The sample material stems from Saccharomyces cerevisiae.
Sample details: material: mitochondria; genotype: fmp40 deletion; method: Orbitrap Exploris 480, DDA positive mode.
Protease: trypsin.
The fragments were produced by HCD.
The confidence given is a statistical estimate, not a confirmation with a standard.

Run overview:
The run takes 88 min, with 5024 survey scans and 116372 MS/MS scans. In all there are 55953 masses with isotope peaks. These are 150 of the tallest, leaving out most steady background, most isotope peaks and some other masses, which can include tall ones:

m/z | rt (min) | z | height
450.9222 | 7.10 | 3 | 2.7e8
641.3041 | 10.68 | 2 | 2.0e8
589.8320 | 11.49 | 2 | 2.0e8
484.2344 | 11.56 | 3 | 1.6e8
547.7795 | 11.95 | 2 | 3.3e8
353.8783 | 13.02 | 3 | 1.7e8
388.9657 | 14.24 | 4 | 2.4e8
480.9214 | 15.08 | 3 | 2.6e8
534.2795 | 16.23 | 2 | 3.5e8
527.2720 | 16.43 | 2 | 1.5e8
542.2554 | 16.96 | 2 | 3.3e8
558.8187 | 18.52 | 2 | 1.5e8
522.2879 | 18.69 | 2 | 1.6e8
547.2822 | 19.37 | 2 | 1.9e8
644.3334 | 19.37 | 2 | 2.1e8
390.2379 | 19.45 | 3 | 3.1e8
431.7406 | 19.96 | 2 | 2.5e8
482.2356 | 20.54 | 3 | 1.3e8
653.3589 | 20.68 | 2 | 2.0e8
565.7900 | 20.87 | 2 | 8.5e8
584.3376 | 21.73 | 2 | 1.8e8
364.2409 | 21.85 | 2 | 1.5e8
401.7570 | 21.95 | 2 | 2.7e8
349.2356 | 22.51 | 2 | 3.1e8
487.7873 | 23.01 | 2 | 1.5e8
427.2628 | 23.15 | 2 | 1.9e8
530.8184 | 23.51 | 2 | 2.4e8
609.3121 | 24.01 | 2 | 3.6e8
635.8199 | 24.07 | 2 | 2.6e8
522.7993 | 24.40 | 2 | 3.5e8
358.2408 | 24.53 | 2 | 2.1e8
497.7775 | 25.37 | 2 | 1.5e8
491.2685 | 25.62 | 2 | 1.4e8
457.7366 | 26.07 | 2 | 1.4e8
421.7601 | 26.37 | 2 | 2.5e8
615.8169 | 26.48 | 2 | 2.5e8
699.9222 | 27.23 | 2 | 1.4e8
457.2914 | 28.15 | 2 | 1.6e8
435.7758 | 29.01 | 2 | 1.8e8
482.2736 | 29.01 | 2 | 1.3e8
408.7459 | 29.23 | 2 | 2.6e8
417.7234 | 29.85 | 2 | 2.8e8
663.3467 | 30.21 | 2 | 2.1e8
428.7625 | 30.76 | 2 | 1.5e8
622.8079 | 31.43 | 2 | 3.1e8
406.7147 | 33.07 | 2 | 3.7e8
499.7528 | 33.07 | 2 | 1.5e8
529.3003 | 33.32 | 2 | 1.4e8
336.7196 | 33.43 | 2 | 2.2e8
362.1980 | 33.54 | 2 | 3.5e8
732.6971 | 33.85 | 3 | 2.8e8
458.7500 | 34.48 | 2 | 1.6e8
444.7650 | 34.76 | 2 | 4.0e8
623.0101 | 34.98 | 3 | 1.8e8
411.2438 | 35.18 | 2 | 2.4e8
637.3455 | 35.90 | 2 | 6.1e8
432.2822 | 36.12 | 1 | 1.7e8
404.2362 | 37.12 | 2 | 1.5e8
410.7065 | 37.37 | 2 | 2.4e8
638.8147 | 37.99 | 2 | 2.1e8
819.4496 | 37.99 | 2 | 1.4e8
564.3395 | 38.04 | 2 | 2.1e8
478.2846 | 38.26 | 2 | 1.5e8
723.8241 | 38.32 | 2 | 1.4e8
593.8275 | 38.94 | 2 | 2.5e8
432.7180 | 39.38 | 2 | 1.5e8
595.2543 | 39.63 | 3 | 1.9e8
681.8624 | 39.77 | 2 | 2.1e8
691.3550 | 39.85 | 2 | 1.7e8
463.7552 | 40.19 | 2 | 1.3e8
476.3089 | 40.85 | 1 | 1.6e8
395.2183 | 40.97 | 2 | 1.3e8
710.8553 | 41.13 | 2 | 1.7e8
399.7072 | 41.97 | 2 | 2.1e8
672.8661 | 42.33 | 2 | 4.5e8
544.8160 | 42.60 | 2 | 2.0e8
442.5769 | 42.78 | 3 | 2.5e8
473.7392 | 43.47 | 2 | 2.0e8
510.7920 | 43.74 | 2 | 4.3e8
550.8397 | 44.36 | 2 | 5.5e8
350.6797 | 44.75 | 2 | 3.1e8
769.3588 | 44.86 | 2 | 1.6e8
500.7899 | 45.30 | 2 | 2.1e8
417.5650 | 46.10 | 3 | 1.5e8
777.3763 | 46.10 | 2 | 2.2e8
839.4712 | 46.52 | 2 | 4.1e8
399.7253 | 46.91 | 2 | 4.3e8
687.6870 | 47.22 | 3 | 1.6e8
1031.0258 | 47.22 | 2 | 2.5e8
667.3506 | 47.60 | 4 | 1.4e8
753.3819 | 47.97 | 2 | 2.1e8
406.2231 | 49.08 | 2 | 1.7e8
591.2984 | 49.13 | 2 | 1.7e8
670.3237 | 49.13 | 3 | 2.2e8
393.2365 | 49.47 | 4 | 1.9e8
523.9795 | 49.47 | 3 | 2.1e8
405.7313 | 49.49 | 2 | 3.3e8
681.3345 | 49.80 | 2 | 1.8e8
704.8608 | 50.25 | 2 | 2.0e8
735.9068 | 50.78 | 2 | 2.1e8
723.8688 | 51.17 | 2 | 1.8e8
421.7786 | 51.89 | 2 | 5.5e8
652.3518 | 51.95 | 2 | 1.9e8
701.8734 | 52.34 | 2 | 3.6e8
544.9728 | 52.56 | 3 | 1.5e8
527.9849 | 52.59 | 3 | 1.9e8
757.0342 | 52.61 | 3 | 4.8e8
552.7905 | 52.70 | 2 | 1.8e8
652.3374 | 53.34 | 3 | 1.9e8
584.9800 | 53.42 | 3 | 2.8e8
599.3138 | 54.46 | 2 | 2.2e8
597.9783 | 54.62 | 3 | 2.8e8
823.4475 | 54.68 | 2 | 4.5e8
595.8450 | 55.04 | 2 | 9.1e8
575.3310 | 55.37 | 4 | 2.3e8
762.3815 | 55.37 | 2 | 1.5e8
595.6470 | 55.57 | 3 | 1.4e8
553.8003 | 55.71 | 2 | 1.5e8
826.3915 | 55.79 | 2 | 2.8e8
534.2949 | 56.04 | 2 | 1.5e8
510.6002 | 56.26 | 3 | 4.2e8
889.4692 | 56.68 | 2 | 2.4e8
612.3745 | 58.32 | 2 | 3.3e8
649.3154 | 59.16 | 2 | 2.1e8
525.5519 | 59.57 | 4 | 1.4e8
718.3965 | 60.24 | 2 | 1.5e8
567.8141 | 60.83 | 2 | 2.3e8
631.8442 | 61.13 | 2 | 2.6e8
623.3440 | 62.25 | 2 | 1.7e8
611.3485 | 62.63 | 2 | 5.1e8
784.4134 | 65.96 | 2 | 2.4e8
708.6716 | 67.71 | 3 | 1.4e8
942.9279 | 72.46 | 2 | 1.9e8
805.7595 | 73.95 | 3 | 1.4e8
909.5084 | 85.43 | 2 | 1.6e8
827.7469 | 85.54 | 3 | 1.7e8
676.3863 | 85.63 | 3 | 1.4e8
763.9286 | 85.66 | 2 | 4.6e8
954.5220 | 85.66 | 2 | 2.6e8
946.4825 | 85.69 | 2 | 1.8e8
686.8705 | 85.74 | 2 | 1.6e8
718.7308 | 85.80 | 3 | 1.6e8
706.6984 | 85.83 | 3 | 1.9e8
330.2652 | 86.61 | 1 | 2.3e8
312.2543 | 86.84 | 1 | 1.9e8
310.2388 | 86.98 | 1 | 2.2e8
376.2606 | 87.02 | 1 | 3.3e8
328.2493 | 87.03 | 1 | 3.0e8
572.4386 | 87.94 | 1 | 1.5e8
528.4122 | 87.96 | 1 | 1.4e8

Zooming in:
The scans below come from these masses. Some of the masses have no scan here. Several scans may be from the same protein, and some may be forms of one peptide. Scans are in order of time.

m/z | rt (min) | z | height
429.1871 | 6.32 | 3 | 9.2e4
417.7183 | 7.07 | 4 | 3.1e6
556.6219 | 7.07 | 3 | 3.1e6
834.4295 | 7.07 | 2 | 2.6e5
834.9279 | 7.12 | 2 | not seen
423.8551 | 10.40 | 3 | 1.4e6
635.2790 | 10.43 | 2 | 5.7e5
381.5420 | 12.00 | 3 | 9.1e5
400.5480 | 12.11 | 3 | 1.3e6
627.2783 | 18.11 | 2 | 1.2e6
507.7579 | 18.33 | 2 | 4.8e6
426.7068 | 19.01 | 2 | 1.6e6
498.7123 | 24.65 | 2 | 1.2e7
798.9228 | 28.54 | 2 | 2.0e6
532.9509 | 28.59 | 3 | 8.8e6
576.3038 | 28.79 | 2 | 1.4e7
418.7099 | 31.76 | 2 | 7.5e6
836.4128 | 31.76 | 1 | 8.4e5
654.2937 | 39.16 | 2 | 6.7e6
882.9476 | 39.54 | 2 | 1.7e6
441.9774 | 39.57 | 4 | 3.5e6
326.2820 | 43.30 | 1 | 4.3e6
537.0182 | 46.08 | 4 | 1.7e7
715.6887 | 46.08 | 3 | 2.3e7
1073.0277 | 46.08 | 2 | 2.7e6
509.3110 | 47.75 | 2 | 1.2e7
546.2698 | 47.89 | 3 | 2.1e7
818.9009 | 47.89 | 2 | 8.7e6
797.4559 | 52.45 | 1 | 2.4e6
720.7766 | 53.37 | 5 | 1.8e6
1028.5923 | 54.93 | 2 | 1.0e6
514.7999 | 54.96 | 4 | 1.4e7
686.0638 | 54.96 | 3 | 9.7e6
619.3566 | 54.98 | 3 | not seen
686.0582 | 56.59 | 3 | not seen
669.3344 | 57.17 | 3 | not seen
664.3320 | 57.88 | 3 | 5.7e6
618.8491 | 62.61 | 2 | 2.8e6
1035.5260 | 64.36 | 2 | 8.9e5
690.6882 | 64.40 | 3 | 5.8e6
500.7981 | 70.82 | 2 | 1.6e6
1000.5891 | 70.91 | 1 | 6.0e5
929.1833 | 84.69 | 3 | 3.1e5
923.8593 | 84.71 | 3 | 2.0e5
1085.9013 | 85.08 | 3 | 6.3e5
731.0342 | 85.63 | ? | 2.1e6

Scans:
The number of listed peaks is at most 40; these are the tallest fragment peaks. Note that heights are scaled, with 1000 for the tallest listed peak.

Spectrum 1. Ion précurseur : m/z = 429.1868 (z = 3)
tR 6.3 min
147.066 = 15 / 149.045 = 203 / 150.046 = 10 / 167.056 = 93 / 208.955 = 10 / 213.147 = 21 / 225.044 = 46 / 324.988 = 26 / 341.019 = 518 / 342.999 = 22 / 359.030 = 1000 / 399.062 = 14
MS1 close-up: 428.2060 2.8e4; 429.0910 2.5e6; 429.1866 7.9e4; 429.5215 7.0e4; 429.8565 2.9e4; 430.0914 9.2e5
Top candidate: M(ox)DSM(ox)DLEREK (0.60); else something else (0.40)
Peak annotations: no ion series assigned

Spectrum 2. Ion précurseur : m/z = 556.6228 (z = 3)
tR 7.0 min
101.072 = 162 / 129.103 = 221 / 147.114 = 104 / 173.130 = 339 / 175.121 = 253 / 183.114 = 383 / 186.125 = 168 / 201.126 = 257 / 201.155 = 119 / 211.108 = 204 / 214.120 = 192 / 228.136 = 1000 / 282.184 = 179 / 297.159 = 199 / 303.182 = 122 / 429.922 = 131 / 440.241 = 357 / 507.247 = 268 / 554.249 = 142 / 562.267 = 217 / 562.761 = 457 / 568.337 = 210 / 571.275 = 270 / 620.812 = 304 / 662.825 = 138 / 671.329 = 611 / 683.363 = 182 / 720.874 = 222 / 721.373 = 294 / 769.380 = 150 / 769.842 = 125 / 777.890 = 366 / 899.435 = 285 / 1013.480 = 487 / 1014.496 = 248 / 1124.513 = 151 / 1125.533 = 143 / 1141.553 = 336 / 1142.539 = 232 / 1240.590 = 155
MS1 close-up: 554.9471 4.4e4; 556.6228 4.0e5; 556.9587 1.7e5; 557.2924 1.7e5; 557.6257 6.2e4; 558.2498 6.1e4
Top candidate: INVTVQNSEDKHQR (0.99)
Peak annotations: imm Q = 101.072, internal VT-CO = 173.130, y1 = 175.121, internal VT-H2O = 183.114, internal NV-CO = 186.125, internal VT = 201.126, b2-NH3 = 211.108, internal NV = 214.120, b2 = 228.136, y2 = 303.182, y3 = 440.241, y8^2+ = 507.247, y9-H2O^2+ = 562.267, y9-NH3^2+ = 562.761, y4 = 568.337, y9^2+ = 571.275, y10^2+ = 620.812, y11-NH3^2+ = 662.825, y11^2+ = 671.329, y5 = 683.363, y12^2+ = 720.874, y12^2+ M+1 = 721.373, y13-NH3^2+ = 769.380, y13^2+ = 777.890, y7 = 899.435, y8 = 1013.480, y9-NH3 = 1124.513, y9 = 1141.553

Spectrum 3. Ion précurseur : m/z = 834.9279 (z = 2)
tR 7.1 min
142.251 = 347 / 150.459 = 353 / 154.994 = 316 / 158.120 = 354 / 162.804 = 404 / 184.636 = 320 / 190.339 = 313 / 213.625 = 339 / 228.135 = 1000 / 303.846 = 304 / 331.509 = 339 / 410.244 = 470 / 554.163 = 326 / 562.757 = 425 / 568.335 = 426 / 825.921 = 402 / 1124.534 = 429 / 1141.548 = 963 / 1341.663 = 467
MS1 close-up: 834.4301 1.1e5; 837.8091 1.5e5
Top candidate: INVTVQNSEDKHQR picked at isotope +1 (0.75); else something else (0.25)
Peak annotations: b2 = 228.135, b4-H2O = 410.244, y9-NH3^2+ = 562.757, y4 = 568.335, p-NH3^2+ = 825.921, y9 = 1141.548, y11 = 1341.663

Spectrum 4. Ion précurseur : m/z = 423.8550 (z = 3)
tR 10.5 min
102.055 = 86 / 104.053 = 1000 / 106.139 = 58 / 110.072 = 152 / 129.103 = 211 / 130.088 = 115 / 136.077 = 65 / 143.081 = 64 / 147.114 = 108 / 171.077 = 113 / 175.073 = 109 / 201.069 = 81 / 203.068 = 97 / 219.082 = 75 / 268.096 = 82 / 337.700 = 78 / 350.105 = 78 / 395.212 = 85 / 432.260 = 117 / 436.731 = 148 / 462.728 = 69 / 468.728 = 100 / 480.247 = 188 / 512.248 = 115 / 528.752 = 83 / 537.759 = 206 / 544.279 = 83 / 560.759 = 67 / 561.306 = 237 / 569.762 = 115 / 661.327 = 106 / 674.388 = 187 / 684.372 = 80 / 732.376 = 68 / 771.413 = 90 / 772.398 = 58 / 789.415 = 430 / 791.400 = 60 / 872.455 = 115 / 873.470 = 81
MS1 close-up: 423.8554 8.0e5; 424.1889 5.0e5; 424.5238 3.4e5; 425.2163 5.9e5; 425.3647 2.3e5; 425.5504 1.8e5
Top candidate: MDSM(ox)DLEREK (0.98)
Peak annotations: imm E = 102.055, imm M = 104.053, y1-H2O = 129.103, y1-NH3 = 130.088, y1 = 147.114, internal DS-CO = 175.073, internal DS = 203.068, a2 = 219.082, y5^2+ = 337.700, internal DSM(ox) = 350.105, y6^2+ = 395.212, y3 = 432.260, y7-CH4SO^2+ = 436.731, y7^2+ = 468.728, y8-CH4SO^2+ = 480.247, y8^2+ = 512.248, y9-CH4SO^2+ = 537.759, y4-NH3 = 544.279, y9-H2O^2+ = 560.759, y4 = 561.306, y9^2+ = 569.762, y5 = 674.388, y6-H2O = 771.413, y6-NH3 = 772.398, y6 = 789.415, y7-CH4SO = 872.455

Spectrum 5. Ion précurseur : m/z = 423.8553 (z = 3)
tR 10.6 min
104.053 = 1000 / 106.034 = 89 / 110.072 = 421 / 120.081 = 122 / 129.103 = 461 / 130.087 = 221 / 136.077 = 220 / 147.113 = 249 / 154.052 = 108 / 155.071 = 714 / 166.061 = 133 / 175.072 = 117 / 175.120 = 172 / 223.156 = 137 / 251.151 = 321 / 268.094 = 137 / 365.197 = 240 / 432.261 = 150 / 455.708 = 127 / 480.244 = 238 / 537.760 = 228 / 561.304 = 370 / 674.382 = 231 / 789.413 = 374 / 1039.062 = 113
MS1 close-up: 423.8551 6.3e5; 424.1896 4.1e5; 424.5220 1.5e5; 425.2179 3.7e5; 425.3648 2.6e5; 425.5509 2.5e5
The same precursor as scan 4 and at about the same time. A modification may sit on another residue here, which would move the fragments between the two sites. Recurring here: that scan's y1, y3, y4, y5 and y6.
Top candidate: M(ox)DSMDLEREK (0.60); else MDSM(ox)DLEREK (0.40)
Too few site-determining ions to place the modification firmly.
Peak annotations (best match): imm M = 104.053, y1-H2O = 129.103, y1-NH3 = 130.087, y1 = 147.113, y3 = 432.261, y4 = 561.304, y5 = 674.382, y6 = 789.413

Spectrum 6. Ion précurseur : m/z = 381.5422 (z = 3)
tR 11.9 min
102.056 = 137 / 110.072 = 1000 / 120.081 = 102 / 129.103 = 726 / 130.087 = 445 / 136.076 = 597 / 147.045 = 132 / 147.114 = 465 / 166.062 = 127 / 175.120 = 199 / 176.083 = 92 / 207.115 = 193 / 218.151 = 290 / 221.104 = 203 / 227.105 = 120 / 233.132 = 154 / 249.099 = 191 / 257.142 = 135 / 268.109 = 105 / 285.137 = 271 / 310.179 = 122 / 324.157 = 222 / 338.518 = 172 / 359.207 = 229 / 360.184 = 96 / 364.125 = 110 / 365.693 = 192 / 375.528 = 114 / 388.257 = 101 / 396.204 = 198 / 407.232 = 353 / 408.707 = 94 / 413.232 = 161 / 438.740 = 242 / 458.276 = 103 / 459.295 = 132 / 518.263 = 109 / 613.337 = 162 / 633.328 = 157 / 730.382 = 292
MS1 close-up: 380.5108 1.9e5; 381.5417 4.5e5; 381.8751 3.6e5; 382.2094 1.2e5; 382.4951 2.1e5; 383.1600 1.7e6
Top candidate: KFHPPEPYK (0.90)
Peak annotations: imm E = 102.056, imm H = 110.072, imm F = 120.081, y1-H2O = 129.103, y1-NH3 = 130.087, imm Y = 136.076, y1 = 147.114, internal PE = 227.105, internal FH-CO = 257.142, internal FH = 285.137, y2 = 310.179, internal PPE = 324.157, b6-NH3^2+ = 360.184, y6^2+ = 365.693, b3-NH3 = 396.204, y3 = 407.232, b7-NH3^2+ = 408.707, b3 = 413.232, y4-H2O = 518.263, y5 = 633.328, y6 = 730.382

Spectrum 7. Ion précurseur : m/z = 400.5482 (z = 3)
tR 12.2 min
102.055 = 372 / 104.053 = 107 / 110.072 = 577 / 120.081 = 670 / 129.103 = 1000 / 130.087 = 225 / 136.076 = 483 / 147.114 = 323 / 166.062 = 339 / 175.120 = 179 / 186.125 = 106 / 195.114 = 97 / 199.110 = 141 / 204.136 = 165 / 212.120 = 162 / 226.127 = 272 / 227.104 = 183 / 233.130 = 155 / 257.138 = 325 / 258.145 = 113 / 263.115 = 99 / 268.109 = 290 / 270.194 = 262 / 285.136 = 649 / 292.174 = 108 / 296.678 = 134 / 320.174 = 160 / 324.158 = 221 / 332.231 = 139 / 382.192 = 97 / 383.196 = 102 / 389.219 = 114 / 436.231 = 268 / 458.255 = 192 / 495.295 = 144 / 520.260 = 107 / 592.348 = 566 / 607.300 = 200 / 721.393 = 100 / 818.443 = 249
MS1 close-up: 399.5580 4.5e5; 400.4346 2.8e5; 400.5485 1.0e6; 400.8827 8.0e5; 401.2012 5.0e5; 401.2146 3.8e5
Top candidate: FHPPEPYKGK (0.99)
Peak annotations: imm E = 102.055, imm H = 110.072, imm F = 120.081, y1-H2O = 129.103, y1-NH3 = 130.087, imm Y = 136.076, y1 = 147.114, y2-H2O = 186.125, internal PP = 195.114, internal PE-CO = 199.110, y2 = 204.136, internal PE = 227.104, a2 = 257.138, b2 = 285.136, y5^2+ = 296.678, internal PPE = 324.158, y3 = 332.231, b3 = 382.192, internal PYK = 389.219, y8^2+ = 458.255, y4 = 495.295, y5 = 592.348, y6 = 721.393, y7 = 818.443

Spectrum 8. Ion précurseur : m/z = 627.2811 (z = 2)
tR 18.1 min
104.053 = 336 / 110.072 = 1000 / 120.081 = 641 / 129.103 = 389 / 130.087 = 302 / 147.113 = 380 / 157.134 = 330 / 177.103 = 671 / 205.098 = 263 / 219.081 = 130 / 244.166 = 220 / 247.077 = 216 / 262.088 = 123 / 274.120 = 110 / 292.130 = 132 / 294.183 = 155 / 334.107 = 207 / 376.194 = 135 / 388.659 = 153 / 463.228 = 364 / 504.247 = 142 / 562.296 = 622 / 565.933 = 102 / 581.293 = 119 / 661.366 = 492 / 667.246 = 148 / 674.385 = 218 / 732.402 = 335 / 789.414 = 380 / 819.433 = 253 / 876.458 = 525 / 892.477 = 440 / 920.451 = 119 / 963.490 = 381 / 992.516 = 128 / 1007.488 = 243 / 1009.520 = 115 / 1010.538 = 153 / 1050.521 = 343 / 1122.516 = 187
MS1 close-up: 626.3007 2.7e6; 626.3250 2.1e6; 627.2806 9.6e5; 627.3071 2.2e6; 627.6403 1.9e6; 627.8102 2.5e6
Compared with scan 4, this peptide measures about 16.00 Da lighter. Recurring here: scan 4's y1, y5 and y6. Shifted by that mass, divided by the ion's charge: that scan's y8^2+ to 504.247.
Top candidate: MDSMDLEREK (0.99)
Peak annotations: imm M = 104.053, y1-H2O = 129.103, y1-NH3 = 130.087, y1 = 147.113, a2 = 219.081, b2 = 247.077, b3 = 334.107, y8^2+ = 504.247, y5 = 674.385, y6 = 789.414, y7 = 920.451, y8 = 1007.488, y9 = 1122.516

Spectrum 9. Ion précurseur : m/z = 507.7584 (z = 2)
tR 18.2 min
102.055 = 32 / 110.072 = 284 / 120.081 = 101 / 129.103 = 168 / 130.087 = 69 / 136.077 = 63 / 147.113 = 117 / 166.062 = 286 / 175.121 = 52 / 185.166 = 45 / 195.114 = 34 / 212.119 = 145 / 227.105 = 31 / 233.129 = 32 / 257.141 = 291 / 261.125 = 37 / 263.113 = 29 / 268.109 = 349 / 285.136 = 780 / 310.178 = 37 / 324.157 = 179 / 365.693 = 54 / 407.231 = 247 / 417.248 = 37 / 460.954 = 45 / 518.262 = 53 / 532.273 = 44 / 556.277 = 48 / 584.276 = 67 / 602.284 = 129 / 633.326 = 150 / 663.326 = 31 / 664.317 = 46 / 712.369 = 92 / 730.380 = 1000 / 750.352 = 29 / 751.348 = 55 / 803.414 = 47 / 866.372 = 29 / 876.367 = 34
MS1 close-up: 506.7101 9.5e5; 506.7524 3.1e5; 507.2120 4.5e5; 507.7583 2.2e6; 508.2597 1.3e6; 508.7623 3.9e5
Relative to scan 6, the neutral mass is about 128.10 Da lighter. Shared peaks include scan 6's y1, y2, y3, y5, y6 and y6^2+. Moved by the same mass: that scan's b3 to 285.136 (b2 here).
Top candidate: FHPPEPYK (0.99)
Peak annotations: imm E = 102.055, imm H = 110.072, imm F = 120.081, y1-H2O = 129.103, y1-NH3 = 130.087, imm Y = 136.077, y1 = 147.113, internal PP = 195.114, internal PE = 227.105, internal PY-CO = 233.129, a2 = 257.141, internal PY = 261.125, b2 = 285.136, y2 = 310.178, internal PPE = 324.157, y6^2+ = 365.693, y3 = 407.231, y4-H2O = 518.262, internal PPEPY = 584.276, y5 = 633.326, y6-H2O = 712.369, y6 = 730.380

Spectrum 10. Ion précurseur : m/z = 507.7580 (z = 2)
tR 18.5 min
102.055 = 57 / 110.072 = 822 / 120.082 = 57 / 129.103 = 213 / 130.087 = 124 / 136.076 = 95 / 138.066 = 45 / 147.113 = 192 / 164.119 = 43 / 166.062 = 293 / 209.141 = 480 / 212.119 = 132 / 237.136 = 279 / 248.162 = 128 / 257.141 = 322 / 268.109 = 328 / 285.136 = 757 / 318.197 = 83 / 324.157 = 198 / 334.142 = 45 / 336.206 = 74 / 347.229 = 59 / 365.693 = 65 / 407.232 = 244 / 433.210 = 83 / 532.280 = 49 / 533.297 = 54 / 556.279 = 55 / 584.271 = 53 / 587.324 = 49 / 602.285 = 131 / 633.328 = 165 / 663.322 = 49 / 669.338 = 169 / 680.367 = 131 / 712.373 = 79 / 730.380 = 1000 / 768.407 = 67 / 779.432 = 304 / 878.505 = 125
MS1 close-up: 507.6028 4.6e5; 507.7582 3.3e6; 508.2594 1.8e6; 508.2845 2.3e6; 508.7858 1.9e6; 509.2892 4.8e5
Same precursor as scan 9 and at about the same time. The peaks in common include scan 9's b2, y1, y3, y5, y6 and y6^2+.
Top candidate: FHPPEPYK (0.99)
Peak annotations: imm E = 102.055, imm H = 110.072, imm F = 120.082, y1-H2O = 129.103, y1-NH3 = 130.087, imm Y = 136.076, y1 = 147.113, a2 = 257.141, b2 = 285.136, internal PPE = 324.157, y6^2+ = 365.693, y3 = 407.232, internal PPEPY = 584.271, y5 = 633.328, y6-H2O = 712.373, y6 = 730.380

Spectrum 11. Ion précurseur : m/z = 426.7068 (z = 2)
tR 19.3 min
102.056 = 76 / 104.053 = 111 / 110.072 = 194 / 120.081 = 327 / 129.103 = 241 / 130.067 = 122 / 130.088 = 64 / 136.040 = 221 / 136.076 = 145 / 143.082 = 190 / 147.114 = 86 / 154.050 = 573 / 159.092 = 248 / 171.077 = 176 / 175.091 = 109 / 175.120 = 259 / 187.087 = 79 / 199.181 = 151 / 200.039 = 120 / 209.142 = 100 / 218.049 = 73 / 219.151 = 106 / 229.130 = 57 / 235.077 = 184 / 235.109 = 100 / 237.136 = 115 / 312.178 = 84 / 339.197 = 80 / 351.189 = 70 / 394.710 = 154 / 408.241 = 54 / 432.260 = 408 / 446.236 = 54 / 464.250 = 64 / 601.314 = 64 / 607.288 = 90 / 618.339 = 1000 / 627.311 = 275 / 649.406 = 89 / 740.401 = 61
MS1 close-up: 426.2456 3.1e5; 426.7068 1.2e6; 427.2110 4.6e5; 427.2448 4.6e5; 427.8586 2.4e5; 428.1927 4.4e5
Top candidate: SM(ox)WGTVR (0.90)
Peak annotations: imm M = 104.053, imm W = 159.092, b2-CH4SO = 171.077, y1 = 175.120, b2 = 235.077, y4 = 432.260, y5-NH3 = 601.314, y5 = 618.339

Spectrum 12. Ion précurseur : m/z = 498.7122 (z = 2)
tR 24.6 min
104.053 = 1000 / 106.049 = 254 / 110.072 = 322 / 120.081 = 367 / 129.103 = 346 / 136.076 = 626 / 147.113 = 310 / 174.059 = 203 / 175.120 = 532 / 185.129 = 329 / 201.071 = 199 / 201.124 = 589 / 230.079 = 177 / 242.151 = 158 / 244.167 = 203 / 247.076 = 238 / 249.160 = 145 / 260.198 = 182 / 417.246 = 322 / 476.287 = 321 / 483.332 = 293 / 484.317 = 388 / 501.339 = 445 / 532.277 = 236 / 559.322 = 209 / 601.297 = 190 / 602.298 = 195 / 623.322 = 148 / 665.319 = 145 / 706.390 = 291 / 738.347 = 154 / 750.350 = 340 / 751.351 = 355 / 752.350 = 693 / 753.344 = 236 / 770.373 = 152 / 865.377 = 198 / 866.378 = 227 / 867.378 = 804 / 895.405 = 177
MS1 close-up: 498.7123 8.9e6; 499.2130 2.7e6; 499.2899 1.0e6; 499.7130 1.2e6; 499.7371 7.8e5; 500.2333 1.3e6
Compared with scan 8, the neutral mass is about 257.14 Da lighter. Shared peaks include that scan's b2. Shifted by that mass: scan 8's y5 to 417.246 (y3 here), y6 to 532.277 (y4 here), y8 to 750.350 (y6 here), y9 to 865.377 (y7 here).
Top candidate: MDSMDLER (0.99)
Peak annotations: imm M = 104.053, y1 = 175.120, b2 = 247.076, y3 = 417.246, y4 = 532.277, y6 = 750.350, y7 = 865.377

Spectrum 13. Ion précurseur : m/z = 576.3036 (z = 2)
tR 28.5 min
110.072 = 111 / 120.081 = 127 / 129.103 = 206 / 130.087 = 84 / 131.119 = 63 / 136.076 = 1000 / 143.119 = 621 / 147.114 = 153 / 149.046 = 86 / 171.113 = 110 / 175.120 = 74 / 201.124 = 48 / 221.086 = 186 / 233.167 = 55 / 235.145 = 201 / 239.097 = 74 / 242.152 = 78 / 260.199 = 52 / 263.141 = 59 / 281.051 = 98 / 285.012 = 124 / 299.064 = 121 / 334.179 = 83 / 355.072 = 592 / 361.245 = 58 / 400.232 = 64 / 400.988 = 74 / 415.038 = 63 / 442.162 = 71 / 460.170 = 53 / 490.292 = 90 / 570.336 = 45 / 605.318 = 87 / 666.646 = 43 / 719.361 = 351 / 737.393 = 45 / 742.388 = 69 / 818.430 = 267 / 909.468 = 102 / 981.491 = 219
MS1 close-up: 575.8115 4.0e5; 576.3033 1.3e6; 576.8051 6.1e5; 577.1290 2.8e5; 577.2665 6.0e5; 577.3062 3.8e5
Top candidate: GIYVNDETIK (0.99)
Peak annotations: y1-H2O = 129.103, y1-NH3 = 130.087, imm Y = 136.076, a2 = 143.119, y1 = 147.114, b2 = 171.113, internal YV-CO = 235.145, y2 = 260.199, internal YV = 263.141, b3 = 334.179, y3 = 361.245, internal NDET = 460.170, y4 = 490.292, y5 = 605.318, y6 = 719.361, y7 = 818.430, y8 = 981.491

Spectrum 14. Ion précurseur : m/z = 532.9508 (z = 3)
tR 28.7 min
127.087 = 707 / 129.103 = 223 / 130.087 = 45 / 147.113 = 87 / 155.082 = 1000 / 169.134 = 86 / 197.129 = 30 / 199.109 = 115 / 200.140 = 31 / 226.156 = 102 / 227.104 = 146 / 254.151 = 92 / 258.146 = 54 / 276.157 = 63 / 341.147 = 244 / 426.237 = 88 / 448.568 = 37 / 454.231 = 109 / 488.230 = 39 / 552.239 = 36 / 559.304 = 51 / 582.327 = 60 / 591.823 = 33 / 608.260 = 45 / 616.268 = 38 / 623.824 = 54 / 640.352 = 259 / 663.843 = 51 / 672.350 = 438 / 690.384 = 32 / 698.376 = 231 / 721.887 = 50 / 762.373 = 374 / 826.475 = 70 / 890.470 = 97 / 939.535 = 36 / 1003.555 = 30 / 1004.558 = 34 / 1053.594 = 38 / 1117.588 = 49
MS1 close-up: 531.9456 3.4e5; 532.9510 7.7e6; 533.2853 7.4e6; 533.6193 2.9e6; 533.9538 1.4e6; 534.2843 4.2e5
Top candidate: GPVPENLKPLM(ox)EEK (0.99)
Peak annotations: a2 = 127.087, y1-H2O = 129.103, y1-NH3 = 130.087, y1 = 147.113, b2 = 155.082, internal PV-CO = 169.134, internal PV = 197.129, internal PE-CO = 199.109, a3 = 226.156, internal PE = 227.104, b3 = 254.151, y2-H2O = 258.146, y2 = 276.157, internal PEN = 341.147, y11^3+ = 448.568, internal PENL = 454.231, y4 = 552.239, y9^2+ = 559.304, internal PENLK = 582.327, y10-CH4SO^2+ = 591.823, internal PLM(ox)EE = 616.268, y10^2+ = 623.824, y11-CH4SO^2+ = 640.352, y11-NH3^2+ = 663.843, y11^2+ = 672.350, y6-CH4SO = 698.376, y12^2+ = 721.887, y6 = 762.373, y7-CH4SO = 826.475, y7 = 890.470, y8 = 1003.555, y8 M+1 = 1004.558, y9-CH4SO = 1053.594, y9 = 1117.588

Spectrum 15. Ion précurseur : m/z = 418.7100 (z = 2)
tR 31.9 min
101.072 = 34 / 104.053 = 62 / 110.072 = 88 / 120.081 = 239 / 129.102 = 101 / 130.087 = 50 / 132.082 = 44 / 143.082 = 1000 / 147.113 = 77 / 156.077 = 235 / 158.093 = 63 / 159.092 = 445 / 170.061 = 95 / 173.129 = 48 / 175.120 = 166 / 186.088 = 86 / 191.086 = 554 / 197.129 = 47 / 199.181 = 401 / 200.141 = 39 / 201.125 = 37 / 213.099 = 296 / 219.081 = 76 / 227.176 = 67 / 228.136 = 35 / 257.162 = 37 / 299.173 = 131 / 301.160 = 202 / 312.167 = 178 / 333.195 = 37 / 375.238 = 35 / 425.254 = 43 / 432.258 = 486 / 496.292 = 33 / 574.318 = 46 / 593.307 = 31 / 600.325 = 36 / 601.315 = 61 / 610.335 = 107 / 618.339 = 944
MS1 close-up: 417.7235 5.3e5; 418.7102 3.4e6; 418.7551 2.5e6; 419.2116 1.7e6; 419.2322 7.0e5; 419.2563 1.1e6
Relative to scan 11, this peptide measures about 15.99 Da lighter. Recurring here: scan 11's y1, y4 and y5. Shifted by that mass: that scan's b2 to 219.081.
Top candidate: SMWGTVR (0.98)
Peak annotations: imm M = 104.053, y1-NH3 = 158.093, imm W = 159.092, internal TV-CO = 173.129, y1 = 175.120, a2 = 191.086, internal TV = 201.125, b2 = 219.081, y2-NH3 = 257.162, y5-NH3^2+ = 301.160, y3 = 375.238, y4 = 432.258, y5-H2O = 600.325, y5-NH3 = 601.315, y5 = 618.339

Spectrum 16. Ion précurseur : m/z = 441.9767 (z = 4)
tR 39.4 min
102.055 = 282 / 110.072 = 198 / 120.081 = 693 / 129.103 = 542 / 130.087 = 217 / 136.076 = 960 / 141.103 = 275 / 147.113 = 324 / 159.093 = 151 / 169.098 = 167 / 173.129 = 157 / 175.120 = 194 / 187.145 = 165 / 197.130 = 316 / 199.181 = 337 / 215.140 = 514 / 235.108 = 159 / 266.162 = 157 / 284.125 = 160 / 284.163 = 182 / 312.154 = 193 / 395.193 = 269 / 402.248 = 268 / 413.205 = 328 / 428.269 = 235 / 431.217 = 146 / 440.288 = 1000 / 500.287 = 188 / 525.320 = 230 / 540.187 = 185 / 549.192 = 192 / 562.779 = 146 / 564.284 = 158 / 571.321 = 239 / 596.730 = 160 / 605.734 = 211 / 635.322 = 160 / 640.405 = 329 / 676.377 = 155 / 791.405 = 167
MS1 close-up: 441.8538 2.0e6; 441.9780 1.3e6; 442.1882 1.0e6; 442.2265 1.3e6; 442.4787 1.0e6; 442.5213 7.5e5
Top candidate: ESITIPADFDYTHKK (0.90)
Peak annotations: a1 = 102.055, imm H = 110.072, imm F = 120.081, y1-H2O = 129.103, y1-NH3 = 130.087, imm Y = 136.076, y1 = 147.113, internal PAD = 284.125, b3-H2O = 312.154, b4-H2O = 413.205, b4 = 431.217, y9^2+ = 562.779, y5 = 676.377, y6 = 791.405

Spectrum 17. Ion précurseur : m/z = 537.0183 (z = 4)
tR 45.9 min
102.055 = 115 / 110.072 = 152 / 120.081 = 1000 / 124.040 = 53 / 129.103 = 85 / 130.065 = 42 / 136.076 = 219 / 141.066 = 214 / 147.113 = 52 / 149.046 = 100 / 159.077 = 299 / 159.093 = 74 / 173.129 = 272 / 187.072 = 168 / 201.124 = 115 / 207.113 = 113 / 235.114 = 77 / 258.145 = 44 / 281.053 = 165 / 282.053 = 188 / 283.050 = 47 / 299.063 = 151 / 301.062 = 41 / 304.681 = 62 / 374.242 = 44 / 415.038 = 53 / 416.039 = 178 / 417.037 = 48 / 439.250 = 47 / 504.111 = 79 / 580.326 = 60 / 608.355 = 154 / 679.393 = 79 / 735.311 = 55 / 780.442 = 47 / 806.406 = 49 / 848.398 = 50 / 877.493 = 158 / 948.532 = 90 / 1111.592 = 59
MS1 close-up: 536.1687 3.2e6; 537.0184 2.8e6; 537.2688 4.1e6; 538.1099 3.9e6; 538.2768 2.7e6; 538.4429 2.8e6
Top candidate: GEFSLEFSHYAPTAPHVQK (0.99)
Peak annotations: imm E = 102.055, imm H = 110.072, imm F = 120.081, y1-H2O = 129.103, imm Y = 136.076, y1 = 147.113, a2 = 159.077, internal SL-CO = 173.129, b2 = 187.072, internal SL = 201.124, y2-NH3 = 258.145, y5^2+ = 304.681, y3 = 374.242, y8^2+ = 439.250, y5 = 608.355, y6 = 679.393, y7 = 780.442, y14^2+ = 806.406, y8 = 877.493, y9 = 948.532, y10 = 1111.592

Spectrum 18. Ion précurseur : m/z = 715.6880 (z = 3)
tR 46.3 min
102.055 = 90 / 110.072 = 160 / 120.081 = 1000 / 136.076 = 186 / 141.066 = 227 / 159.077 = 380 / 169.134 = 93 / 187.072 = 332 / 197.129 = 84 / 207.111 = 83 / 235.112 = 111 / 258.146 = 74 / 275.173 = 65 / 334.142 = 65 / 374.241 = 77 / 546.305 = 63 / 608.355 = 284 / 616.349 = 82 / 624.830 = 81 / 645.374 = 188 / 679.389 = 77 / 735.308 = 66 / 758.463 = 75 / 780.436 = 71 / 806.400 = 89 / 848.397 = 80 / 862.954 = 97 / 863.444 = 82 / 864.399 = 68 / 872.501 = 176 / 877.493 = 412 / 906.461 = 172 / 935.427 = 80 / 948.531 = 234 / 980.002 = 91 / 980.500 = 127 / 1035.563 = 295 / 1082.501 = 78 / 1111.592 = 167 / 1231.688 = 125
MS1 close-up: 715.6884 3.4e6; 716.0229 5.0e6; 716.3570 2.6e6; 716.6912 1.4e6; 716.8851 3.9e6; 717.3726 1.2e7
The same neutral mass as scan 17, at another charge and at about the same time. Recurring here: that scan's y3, y5, y6, y7, y8, y9, y10 and y14^2+.
Top candidate: GEFSLEFSHYAPTAPHVQK (0.99)
Peak annotations: imm E = 102.055, imm H = 110.072, imm F = 120.081, imm Y = 136.076, a2 = 159.077, b2 = 187.072, y2-NH3 = 258.146, y2 = 275.173, b3 = 334.142, y3 = 374.241, y5 = 608.355, y11^2+ = 624.830, y6 = 679.389, y7 = 780.436, y14^2+ = 806.400, y15^2+ = 862.954, y8 = 877.493, y16^2+ = 906.461, y9 = 948.531, y17^2+ = 980.002, y17^2+ M+1 = 980.500, y10 = 1111.592

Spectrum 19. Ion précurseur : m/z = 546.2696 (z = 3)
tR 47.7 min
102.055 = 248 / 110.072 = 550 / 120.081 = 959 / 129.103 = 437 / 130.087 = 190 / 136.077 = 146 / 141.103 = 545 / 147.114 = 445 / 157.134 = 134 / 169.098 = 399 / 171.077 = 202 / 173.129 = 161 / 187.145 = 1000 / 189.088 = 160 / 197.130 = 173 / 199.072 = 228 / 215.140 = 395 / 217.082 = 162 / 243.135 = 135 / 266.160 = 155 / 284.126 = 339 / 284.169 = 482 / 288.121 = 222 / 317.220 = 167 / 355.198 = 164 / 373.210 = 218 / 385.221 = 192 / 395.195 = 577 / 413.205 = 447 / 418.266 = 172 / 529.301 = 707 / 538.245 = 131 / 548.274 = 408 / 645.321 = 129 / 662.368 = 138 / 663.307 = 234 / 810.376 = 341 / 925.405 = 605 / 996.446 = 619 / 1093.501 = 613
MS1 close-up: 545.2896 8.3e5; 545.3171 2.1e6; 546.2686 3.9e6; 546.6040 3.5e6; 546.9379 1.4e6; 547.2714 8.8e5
Against scan 16, this peptide measures about 128.09 Da lighter. Recurring here: scan 16's y1. Shifted by that mass: scan 16's y5 to 548.274 (y4 here), y6 to 663.307 (y5 here).
Top candidate: ESITIPADFDYTHK (0.99)
Peak annotations: a1 = 102.055, imm H = 110.072, imm F = 120.081, y1-H2O = 129.103, y1-NH3 = 130.087, imm Y = 136.077, internal PA-CO = 141.103, y1 = 147.114, internal PA = 169.098, internal IT-CO = 187.145, a2 = 189.088, internal IT-H2O = 197.130, b2-H2O = 199.072, internal IT = 215.140, b2 = 217.082, y2-H2O = 266.160, internal PAD = 284.126, y2 = 284.169, y3 = 385.221, b4-H2O = 413.205, y9-H2O^2+ = 538.245, y4 = 548.274, y11-H2O^2+ = 645.321, y5 = 663.307, y6 = 810.376, y7 = 925.405, y8 = 996.446, y9 = 1093.501

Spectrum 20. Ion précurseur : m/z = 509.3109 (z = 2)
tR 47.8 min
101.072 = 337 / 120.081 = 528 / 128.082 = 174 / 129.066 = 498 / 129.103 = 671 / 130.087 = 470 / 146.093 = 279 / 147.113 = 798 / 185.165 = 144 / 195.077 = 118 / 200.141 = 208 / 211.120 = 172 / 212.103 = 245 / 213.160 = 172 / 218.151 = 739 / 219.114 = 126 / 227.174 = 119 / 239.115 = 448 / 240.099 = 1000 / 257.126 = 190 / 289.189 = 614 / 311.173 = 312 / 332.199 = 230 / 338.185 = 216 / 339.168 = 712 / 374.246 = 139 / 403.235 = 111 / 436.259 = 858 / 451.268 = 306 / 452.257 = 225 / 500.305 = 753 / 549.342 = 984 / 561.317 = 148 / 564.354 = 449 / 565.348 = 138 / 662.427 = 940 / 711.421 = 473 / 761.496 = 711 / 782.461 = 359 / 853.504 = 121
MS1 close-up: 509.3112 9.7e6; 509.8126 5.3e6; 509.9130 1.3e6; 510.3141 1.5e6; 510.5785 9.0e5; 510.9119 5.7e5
Top candidate: QQVLLFAAK (0.99)
Peak annotations: a1 = 101.072, imm F = 120.081, y1-H2O = 129.103, y1-NH3 = 130.087, y1 = 147.113, internal VL-CO = 185.165, y2-H2O = 200.141, internal VL = 213.160, y2 = 218.151, internal FA = 219.114, internal LL = 227.174, b2-H2O = 239.115, b2-NH3 = 240.099, b2 = 257.126, y3 = 289.189, internal LFA = 332.199, b3-H2O = 338.185, b3-NH3 = 339.168, internal LLF = 374.246, internal LFAA = 403.235, y4 = 436.259, b4-H2O = 451.268, b4-NH3 = 452.257, p-H2O^2+ = 500.305, y5 = 549.342, b5-H2O = 564.354, y6 = 662.427, b6-H2O = 711.421, y7 = 761.496, b7-H2O = 782.461, b8-H2O = 853.504

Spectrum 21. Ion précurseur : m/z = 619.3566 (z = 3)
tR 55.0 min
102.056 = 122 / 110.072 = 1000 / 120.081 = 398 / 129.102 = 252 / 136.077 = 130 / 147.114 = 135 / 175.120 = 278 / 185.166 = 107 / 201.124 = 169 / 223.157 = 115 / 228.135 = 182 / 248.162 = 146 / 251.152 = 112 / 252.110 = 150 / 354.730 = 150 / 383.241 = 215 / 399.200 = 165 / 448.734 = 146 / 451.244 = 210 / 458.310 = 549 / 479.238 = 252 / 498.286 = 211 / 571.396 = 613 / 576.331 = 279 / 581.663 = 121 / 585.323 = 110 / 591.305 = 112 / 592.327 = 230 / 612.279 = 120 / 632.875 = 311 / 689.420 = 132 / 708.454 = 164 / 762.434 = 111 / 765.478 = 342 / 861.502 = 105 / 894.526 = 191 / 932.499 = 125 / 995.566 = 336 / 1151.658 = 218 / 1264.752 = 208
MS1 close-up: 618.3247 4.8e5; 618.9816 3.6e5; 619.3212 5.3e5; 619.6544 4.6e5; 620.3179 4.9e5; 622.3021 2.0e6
Top candidate: INNHIIGVTEGHLAVLR (0.99)
Peak annotations: imm E = 102.056, imm H = 110.072, y1 = 175.120, internal VT = 201.124, internal HI-CO = 223.157, b2 = 228.135, internal HI = 251.152, internal NH = 252.110, y6^2+ = 354.730, y7^2+ = 383.241, a4 = 451.244, y4 = 458.310, b4 = 479.238, y9^2+ = 498.286, y5 = 571.396, y11^2+ = 576.331, y16^3+ = 581.663, b5 = 592.327, y12^2+ = 632.875, y13^2+ = 689.420, y6 = 708.454, b7 = 762.434, y7 = 765.478, b8 = 861.502, y8 = 894.526, y9 = 995.566, y11 = 1151.658, y12 = 1264.752

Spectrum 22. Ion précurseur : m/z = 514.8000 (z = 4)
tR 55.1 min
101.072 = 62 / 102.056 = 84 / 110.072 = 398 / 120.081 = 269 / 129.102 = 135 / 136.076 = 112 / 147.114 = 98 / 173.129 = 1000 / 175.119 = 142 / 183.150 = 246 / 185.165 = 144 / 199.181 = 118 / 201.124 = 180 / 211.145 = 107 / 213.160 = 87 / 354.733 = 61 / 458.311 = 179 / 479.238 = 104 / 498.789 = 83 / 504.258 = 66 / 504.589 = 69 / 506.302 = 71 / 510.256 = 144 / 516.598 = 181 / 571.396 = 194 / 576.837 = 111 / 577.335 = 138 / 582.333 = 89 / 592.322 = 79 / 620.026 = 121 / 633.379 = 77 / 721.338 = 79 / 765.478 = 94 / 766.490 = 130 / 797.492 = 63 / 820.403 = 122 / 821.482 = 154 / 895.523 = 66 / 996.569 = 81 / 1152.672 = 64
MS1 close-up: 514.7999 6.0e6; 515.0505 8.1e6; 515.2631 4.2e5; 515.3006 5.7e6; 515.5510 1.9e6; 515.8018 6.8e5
Against scan 21, this peptide measures about 200.12 Da heavier. Recurring here: scan 21's y1, y4, y5, y6^2+ and y7.
Top candidate: SLINNHIIGVTEGHLAVLR (0.90)
Peak annotations: imm E = 102.056, imm H = 110.072, a2 = 173.129, y1 = 175.119, b2 = 201.124, y6^2+ = 354.733, y4 = 458.311, internal INNH = 479.238, y5 = 571.396, y7 = 765.478

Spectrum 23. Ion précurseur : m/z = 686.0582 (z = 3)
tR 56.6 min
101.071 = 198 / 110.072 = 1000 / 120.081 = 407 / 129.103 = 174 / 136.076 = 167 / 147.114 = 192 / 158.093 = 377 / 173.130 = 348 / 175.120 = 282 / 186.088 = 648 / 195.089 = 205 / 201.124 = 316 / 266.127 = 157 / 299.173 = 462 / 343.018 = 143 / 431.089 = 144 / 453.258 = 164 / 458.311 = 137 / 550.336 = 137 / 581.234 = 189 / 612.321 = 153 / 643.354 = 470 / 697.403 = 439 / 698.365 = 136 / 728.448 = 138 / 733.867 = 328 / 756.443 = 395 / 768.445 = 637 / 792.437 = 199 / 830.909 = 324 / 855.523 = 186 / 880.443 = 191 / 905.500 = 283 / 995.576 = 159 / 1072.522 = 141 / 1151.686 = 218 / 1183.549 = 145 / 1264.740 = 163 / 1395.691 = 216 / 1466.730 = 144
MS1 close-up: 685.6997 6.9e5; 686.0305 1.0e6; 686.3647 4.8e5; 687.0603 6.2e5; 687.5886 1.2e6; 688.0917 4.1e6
The same neutral mass as scan 22, at another charge, but 2 min later. Shared peaks include scan 22's b2, y1 and y4.
Top candidate: SLINNHIIGVTEGHLAVLR (0.90)
Peak annotations: imm H = 110.072, y1-NH3 = 158.093, a2 = 173.130, y1 = 175.120, b2 = 201.124, b8^2+ = 453.258, y4 = 458.311, b7 = 792.437, y9 = 995.576, y12 = 1264.740

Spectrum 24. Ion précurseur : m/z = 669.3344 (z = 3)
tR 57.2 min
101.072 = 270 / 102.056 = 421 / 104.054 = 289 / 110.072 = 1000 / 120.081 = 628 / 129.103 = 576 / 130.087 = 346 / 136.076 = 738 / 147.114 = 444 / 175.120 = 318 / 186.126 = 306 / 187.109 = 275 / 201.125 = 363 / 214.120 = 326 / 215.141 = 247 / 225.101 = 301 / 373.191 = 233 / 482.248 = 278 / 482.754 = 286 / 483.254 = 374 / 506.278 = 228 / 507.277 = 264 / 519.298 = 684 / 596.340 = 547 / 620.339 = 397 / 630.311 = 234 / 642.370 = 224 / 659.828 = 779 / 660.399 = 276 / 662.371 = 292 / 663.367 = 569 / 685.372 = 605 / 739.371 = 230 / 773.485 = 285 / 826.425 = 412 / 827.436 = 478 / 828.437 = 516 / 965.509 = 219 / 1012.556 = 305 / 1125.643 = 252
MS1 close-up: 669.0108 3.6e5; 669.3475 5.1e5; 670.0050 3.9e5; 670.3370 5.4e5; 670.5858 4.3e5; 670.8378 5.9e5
Top candidate: SHLSFLMNNNDITPFQK (0.90)
Peak annotations: imm Q = 101.072, imm M = 104.054, imm H = 110.072, imm F = 120.081, y1-H2O = 129.103, y1-NH3 = 130.087, y1 = 147.114, b2 = 225.101, internal PFQ = 373.191, y4 = 519.298, y5 = 620.339, b6 = 685.372

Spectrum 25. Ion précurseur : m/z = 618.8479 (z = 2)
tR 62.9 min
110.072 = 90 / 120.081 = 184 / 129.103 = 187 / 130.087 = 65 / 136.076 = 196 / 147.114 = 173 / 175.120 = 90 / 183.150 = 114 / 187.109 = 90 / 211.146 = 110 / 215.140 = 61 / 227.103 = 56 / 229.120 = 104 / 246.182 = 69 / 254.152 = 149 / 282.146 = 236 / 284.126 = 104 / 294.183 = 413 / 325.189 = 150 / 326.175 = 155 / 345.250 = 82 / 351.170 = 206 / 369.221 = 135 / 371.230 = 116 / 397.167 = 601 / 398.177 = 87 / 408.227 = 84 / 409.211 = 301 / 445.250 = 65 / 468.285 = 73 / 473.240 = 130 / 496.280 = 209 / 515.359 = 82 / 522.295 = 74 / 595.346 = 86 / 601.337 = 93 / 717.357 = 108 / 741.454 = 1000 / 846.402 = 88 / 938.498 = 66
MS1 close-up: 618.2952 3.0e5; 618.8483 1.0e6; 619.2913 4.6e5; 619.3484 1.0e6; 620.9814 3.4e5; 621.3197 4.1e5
Top candidate: (pyro)-QGLDVPEGIVVK (0.99)
Peak annotations: y1-H2O = 129.103, y1-NH3 = 130.087, y1 = 147.114, y2 = 246.182, a3 = 254.152, b3 = 282.146, internal PEG = 284.126, y3 = 345.250, y7^2+ = 371.230, internal PEGIV = 496.280, y5 = 515.359, internal PEGIVV = 595.346, y7 = 741.454

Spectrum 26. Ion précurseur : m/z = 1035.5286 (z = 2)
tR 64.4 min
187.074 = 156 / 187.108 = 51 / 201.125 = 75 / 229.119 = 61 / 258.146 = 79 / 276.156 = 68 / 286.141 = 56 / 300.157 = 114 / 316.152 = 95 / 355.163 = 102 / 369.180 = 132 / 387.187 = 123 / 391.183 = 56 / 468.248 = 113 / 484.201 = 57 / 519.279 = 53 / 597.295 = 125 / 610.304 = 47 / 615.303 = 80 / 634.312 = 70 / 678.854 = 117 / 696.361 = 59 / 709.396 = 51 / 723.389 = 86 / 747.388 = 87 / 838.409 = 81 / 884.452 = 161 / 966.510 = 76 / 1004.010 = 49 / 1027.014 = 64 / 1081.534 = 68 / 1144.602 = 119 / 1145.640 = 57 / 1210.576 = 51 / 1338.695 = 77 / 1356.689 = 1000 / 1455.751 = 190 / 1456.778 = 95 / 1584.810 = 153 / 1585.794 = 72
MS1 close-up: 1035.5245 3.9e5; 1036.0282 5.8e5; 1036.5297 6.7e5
Top candidate: GELSVEVPDFLHLDKDEK (0.99)
Peak annotations: b2 = 187.074, internal SV = 187.108, internal LS = 201.125, internal VE = 229.119, y2-H2O = 258.146, y2 = 276.156, b3 = 300.157, internal SVE = 316.152, b4-H2O = 369.180, b4 = 387.187, y3 = 391.183, b5-H2O = 468.248, y4 = 519.279, b6-H2O = 597.295, internal PDFLH = 610.304, b6 = 615.303, y5 = 634.312, y11^2+ = 678.854, b7-H2O = 696.361, internal PDFLHL = 723.389, y6 = 747.388, y7 = 884.452, p-NH3^2+ = 1027.014, y9 = 1144.602, y11-H2O = 1338.695, y11 = 1356.689, y12 = 1455.751, y13 = 1584.810

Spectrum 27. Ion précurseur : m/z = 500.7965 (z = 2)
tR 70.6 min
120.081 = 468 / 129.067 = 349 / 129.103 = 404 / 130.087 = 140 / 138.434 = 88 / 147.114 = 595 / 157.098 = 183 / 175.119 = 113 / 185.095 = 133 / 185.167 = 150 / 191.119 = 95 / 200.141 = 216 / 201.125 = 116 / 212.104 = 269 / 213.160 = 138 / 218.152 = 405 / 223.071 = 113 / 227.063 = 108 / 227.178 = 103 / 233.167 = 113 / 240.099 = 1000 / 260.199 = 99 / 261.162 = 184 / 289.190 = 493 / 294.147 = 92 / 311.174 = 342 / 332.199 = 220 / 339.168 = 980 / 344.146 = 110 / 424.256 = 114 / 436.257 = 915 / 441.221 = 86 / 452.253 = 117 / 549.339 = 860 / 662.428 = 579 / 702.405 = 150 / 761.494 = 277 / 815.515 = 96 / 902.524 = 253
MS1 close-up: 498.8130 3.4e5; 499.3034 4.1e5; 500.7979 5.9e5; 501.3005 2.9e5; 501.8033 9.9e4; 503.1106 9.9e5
Compared with scan 20, this peptide measures about 17.03 Da lighter. Recurring here: that scan's y1, y2, y3, y4, y5, y6 and y7. Moved by the same mass: scan 20's b2 to 240.099.
Top candidate: (pyro)-QQVLLFAAK (0.99)
Peak annotations: imm F = 120.081, y1-H2O = 129.103, y1-NH3 = 130.087, y1 = 147.114, internal VL-CO = 185.167, y2-H2O = 200.141, y2-NH3 = 201.125, a2 = 212.104, internal VL = 213.160, y2 = 218.152, b2-NH3 = 223.071, internal LL = 227.178, internal LF-CO = 233.167, b2 = 240.099, internal LF = 261.162, y3 = 289.190, a3 = 311.174, internal LFA = 332.199, b3 = 339.168, a4 = 424.256, y4 = 436.257, b4 = 452.253, y5 = 549.339, y6 = 662.428, y7 = 761.494

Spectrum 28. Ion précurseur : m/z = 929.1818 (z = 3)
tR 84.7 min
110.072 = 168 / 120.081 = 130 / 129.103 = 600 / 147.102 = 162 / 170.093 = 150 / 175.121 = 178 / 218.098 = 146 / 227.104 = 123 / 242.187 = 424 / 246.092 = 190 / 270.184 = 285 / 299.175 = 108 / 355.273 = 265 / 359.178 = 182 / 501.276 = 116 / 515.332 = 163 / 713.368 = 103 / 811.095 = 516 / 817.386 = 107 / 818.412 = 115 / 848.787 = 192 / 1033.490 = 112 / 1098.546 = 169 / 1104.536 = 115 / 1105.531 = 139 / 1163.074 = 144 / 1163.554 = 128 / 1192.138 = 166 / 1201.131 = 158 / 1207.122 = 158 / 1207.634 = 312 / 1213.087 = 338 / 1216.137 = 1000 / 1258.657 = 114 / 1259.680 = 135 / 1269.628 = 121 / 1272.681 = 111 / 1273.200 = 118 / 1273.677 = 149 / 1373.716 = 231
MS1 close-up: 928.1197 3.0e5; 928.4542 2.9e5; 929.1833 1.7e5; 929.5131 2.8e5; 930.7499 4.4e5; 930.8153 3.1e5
Top candidate: unknown

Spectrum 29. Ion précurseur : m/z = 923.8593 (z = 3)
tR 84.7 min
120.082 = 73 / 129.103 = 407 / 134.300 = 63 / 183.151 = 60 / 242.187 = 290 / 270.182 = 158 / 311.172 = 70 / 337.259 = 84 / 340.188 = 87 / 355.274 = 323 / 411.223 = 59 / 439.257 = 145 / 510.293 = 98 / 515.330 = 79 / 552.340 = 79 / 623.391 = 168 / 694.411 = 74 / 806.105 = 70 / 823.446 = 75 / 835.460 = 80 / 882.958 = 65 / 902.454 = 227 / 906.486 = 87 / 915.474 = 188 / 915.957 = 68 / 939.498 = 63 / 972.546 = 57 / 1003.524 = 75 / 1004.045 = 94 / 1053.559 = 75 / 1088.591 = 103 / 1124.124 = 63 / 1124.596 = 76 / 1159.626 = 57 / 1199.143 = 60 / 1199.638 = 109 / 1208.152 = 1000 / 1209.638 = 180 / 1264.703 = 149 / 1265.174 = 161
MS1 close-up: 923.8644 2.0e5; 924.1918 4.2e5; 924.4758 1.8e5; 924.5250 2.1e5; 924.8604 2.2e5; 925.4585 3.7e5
Top candidate: LKIPAAAVQIPIGSESSLSGVVDLINR, carrying a sodium ion in place of a proton (+21.982 Da) at an undetermined site (0.40); else something else (0.60)
Peak annotations: b2 = 242.187, internal PAAA = 311.172, b3-H2O = 337.259, b3 = 355.274, y4 = 515.330, y17^2+ = 882.958, y18^2+ = 939.498, y9 = 972.546, y19^2+ = 1003.524, y21^2+ = 1088.591, y23^2+ = 1159.626, y24-H2O^2+ = 1199.143, y24-NH3^2+ = 1199.638, y24^2+ = 1208.152, y25^2+ = 1264.703

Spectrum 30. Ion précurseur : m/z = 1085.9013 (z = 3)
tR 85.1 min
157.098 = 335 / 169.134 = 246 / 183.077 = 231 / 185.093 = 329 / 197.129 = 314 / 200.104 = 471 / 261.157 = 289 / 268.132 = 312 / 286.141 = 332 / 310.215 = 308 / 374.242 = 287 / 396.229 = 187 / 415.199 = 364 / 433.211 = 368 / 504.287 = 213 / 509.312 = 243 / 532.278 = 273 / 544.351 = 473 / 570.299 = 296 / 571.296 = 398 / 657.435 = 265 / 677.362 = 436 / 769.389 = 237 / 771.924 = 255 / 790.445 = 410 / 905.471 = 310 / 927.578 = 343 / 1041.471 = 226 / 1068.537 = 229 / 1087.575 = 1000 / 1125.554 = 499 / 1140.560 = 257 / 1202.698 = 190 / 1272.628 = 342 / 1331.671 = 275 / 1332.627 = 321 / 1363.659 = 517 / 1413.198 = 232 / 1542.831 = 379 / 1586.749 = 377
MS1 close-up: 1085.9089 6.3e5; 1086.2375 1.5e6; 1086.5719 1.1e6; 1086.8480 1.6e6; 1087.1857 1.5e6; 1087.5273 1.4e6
Top candidate: AQPVIMEPIM(ox)NVSVTSPNEFQGNVIGLLNK (0.85); else something else (0.15)
Peak annotations: b2-NH3 = 183.077, b2 = 200.104, y2 = 261.157, internal PVI = 310.215, y3 = 374.242, b4 = 396.229, b5 = 509.312, y5 = 544.351, internal PVIME = 570.299, internal PIM(ox)NV = 571.296, y6 = 657.435, b7 = 769.389, y14^2+ = 771.924, y9 = 927.578, y11 = 1202.698, y14 = 1542.831
Probable co-eluting peptide: SPTFVGDLTM(ox)AHEGIVGGAEFGYDISAGSISR (3+), giving b2 = 185.093, b3 = 286.141, b4 = 433.211, b5 = 532.278, y7 = 677.362, y8 = 790.445, y9 = 905.471, y10 = 1068.537, y11 = 1125.554, y12 = 1272.628, y16 = 1586.749

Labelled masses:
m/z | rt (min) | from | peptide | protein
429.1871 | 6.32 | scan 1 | M(ox)DSM(ox)DLEREK (uncertain) | MEF1, if the peptide is right
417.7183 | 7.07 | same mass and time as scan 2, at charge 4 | INVTVQNSEDKHQR | MRPL6
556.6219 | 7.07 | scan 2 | INVTVQNSEDKHQR | MRPL6
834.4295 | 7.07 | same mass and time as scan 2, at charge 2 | INVTVQNSEDKHQR | MRPL6
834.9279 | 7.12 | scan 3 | INVTVQNSEDKHQR picked at isotope +1 (uncertain) | MRPL6, if the peptide is right
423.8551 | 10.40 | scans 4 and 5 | MDSM(ox)DLEREK | MEF1
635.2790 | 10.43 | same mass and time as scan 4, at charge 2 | MDSM(ox)DLEREK | MEF1
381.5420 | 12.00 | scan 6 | KFHPPEPYK | MRPL6
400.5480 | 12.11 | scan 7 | FHPPEPYKGK | MRPL6
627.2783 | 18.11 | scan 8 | MDSMDLEREK | MEF1
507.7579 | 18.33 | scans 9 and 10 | FHPPEPYK | MRPL6
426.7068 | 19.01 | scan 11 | SM(ox)WGTVR | MRPL6
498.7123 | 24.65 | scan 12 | MDSMDLER | MEF1
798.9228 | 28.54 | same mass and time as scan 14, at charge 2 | GPVPENLKPLM(ox)EEK | MEF1
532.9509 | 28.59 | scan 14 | GPVPENLKPLM(ox)EEK | MEF1
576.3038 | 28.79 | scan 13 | GIYVNDETIK | MRPL6
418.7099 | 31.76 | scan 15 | SMWGTVR | MRPL6
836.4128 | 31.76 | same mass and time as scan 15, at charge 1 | SMWGTVR | MRPL6
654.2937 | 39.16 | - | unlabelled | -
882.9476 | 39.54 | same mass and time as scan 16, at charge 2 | ESITIPADFDYTHKK | MEF1
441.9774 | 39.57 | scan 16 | ESITIPADFDYTHKK | MEF1
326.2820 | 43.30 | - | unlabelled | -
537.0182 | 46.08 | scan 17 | GEFSLEFSHYAPTAPHVQK | MEF1
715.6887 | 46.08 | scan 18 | GEFSLEFSHYAPTAPHVQK | MEF1
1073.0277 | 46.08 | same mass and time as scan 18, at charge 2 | GEFSLEFSHYAPTAPHVQK | MEF1
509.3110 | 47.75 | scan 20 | QQVLLFAAK | MRPL6
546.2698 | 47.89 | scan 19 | ESITIPADFDYTHK | MEF1
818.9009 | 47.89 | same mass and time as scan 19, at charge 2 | ESITIPADFDYTHK | MEF1
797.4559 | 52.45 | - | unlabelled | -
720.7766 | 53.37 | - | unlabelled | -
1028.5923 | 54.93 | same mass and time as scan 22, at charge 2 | SLINNHIIGVTEGHLAVLR | MRPL6
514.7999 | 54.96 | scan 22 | SLINNHIIGVTEGHLAVLR | MRPL6
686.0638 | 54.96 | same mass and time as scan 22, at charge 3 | SLINNHIIGVTEGHLAVLR | MRPL6
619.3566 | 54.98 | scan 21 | INNHIIGVTEGHLAVLR | MRPL6
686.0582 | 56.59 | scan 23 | SLINNHIIGVTEGHLAVLR | MRPL6
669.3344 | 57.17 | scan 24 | SHLSFLMNNNDITPFQK | AIM34
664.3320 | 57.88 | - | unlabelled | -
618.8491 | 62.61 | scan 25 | (pyro)-QGLDVPEGIVVK | MRPL6
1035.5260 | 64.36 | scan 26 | GELSVEVPDFLHLDKDEK | MRPL6
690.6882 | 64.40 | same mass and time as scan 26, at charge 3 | GELSVEVPDFLHLDKDEK | MRPL6
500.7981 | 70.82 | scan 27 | (pyro)-QQVLLFAAK | MRPL6
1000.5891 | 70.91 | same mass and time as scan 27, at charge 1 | (pyro)-QQVLLFAAK | MRPL6
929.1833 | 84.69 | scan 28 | unlabelled | -
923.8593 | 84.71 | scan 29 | LKIPAAAVQIPIGSESSLSGVVDLINR + a sodium ion in place of a proton (+21.982 Da) (site open) (only a guess) | MEF1, if the peptide is right
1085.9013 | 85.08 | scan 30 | AQPVIMEPIM(ox)NVSVTSPNEFQGNVIGLLNK | MEF1
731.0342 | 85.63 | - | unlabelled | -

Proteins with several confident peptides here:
- Scans 2, 6, 7, 9, 10, 11, 13, 15, 20, 21, 22, 23, 25, 26 and 27: 11 peptides of Large ribosomal subunit protein uL6m (MRPL6, P32904). These scans cover residues 63-80, 84-123, 150-161, 176-184 and 187-207 of its 214 residues. Scan 3 may belong here too.
- Scans 4, 5, 8, 12, 14, 16, 17, 18, 19 and 30: 7 peptides of Elongation factor G, mitochondrial (MEF1, P25039). These scans cover residues 113-122, 264-277, 547-561, 660-689 and 730-748 of its 761 residues. Scans 1 and 29 may belong here too.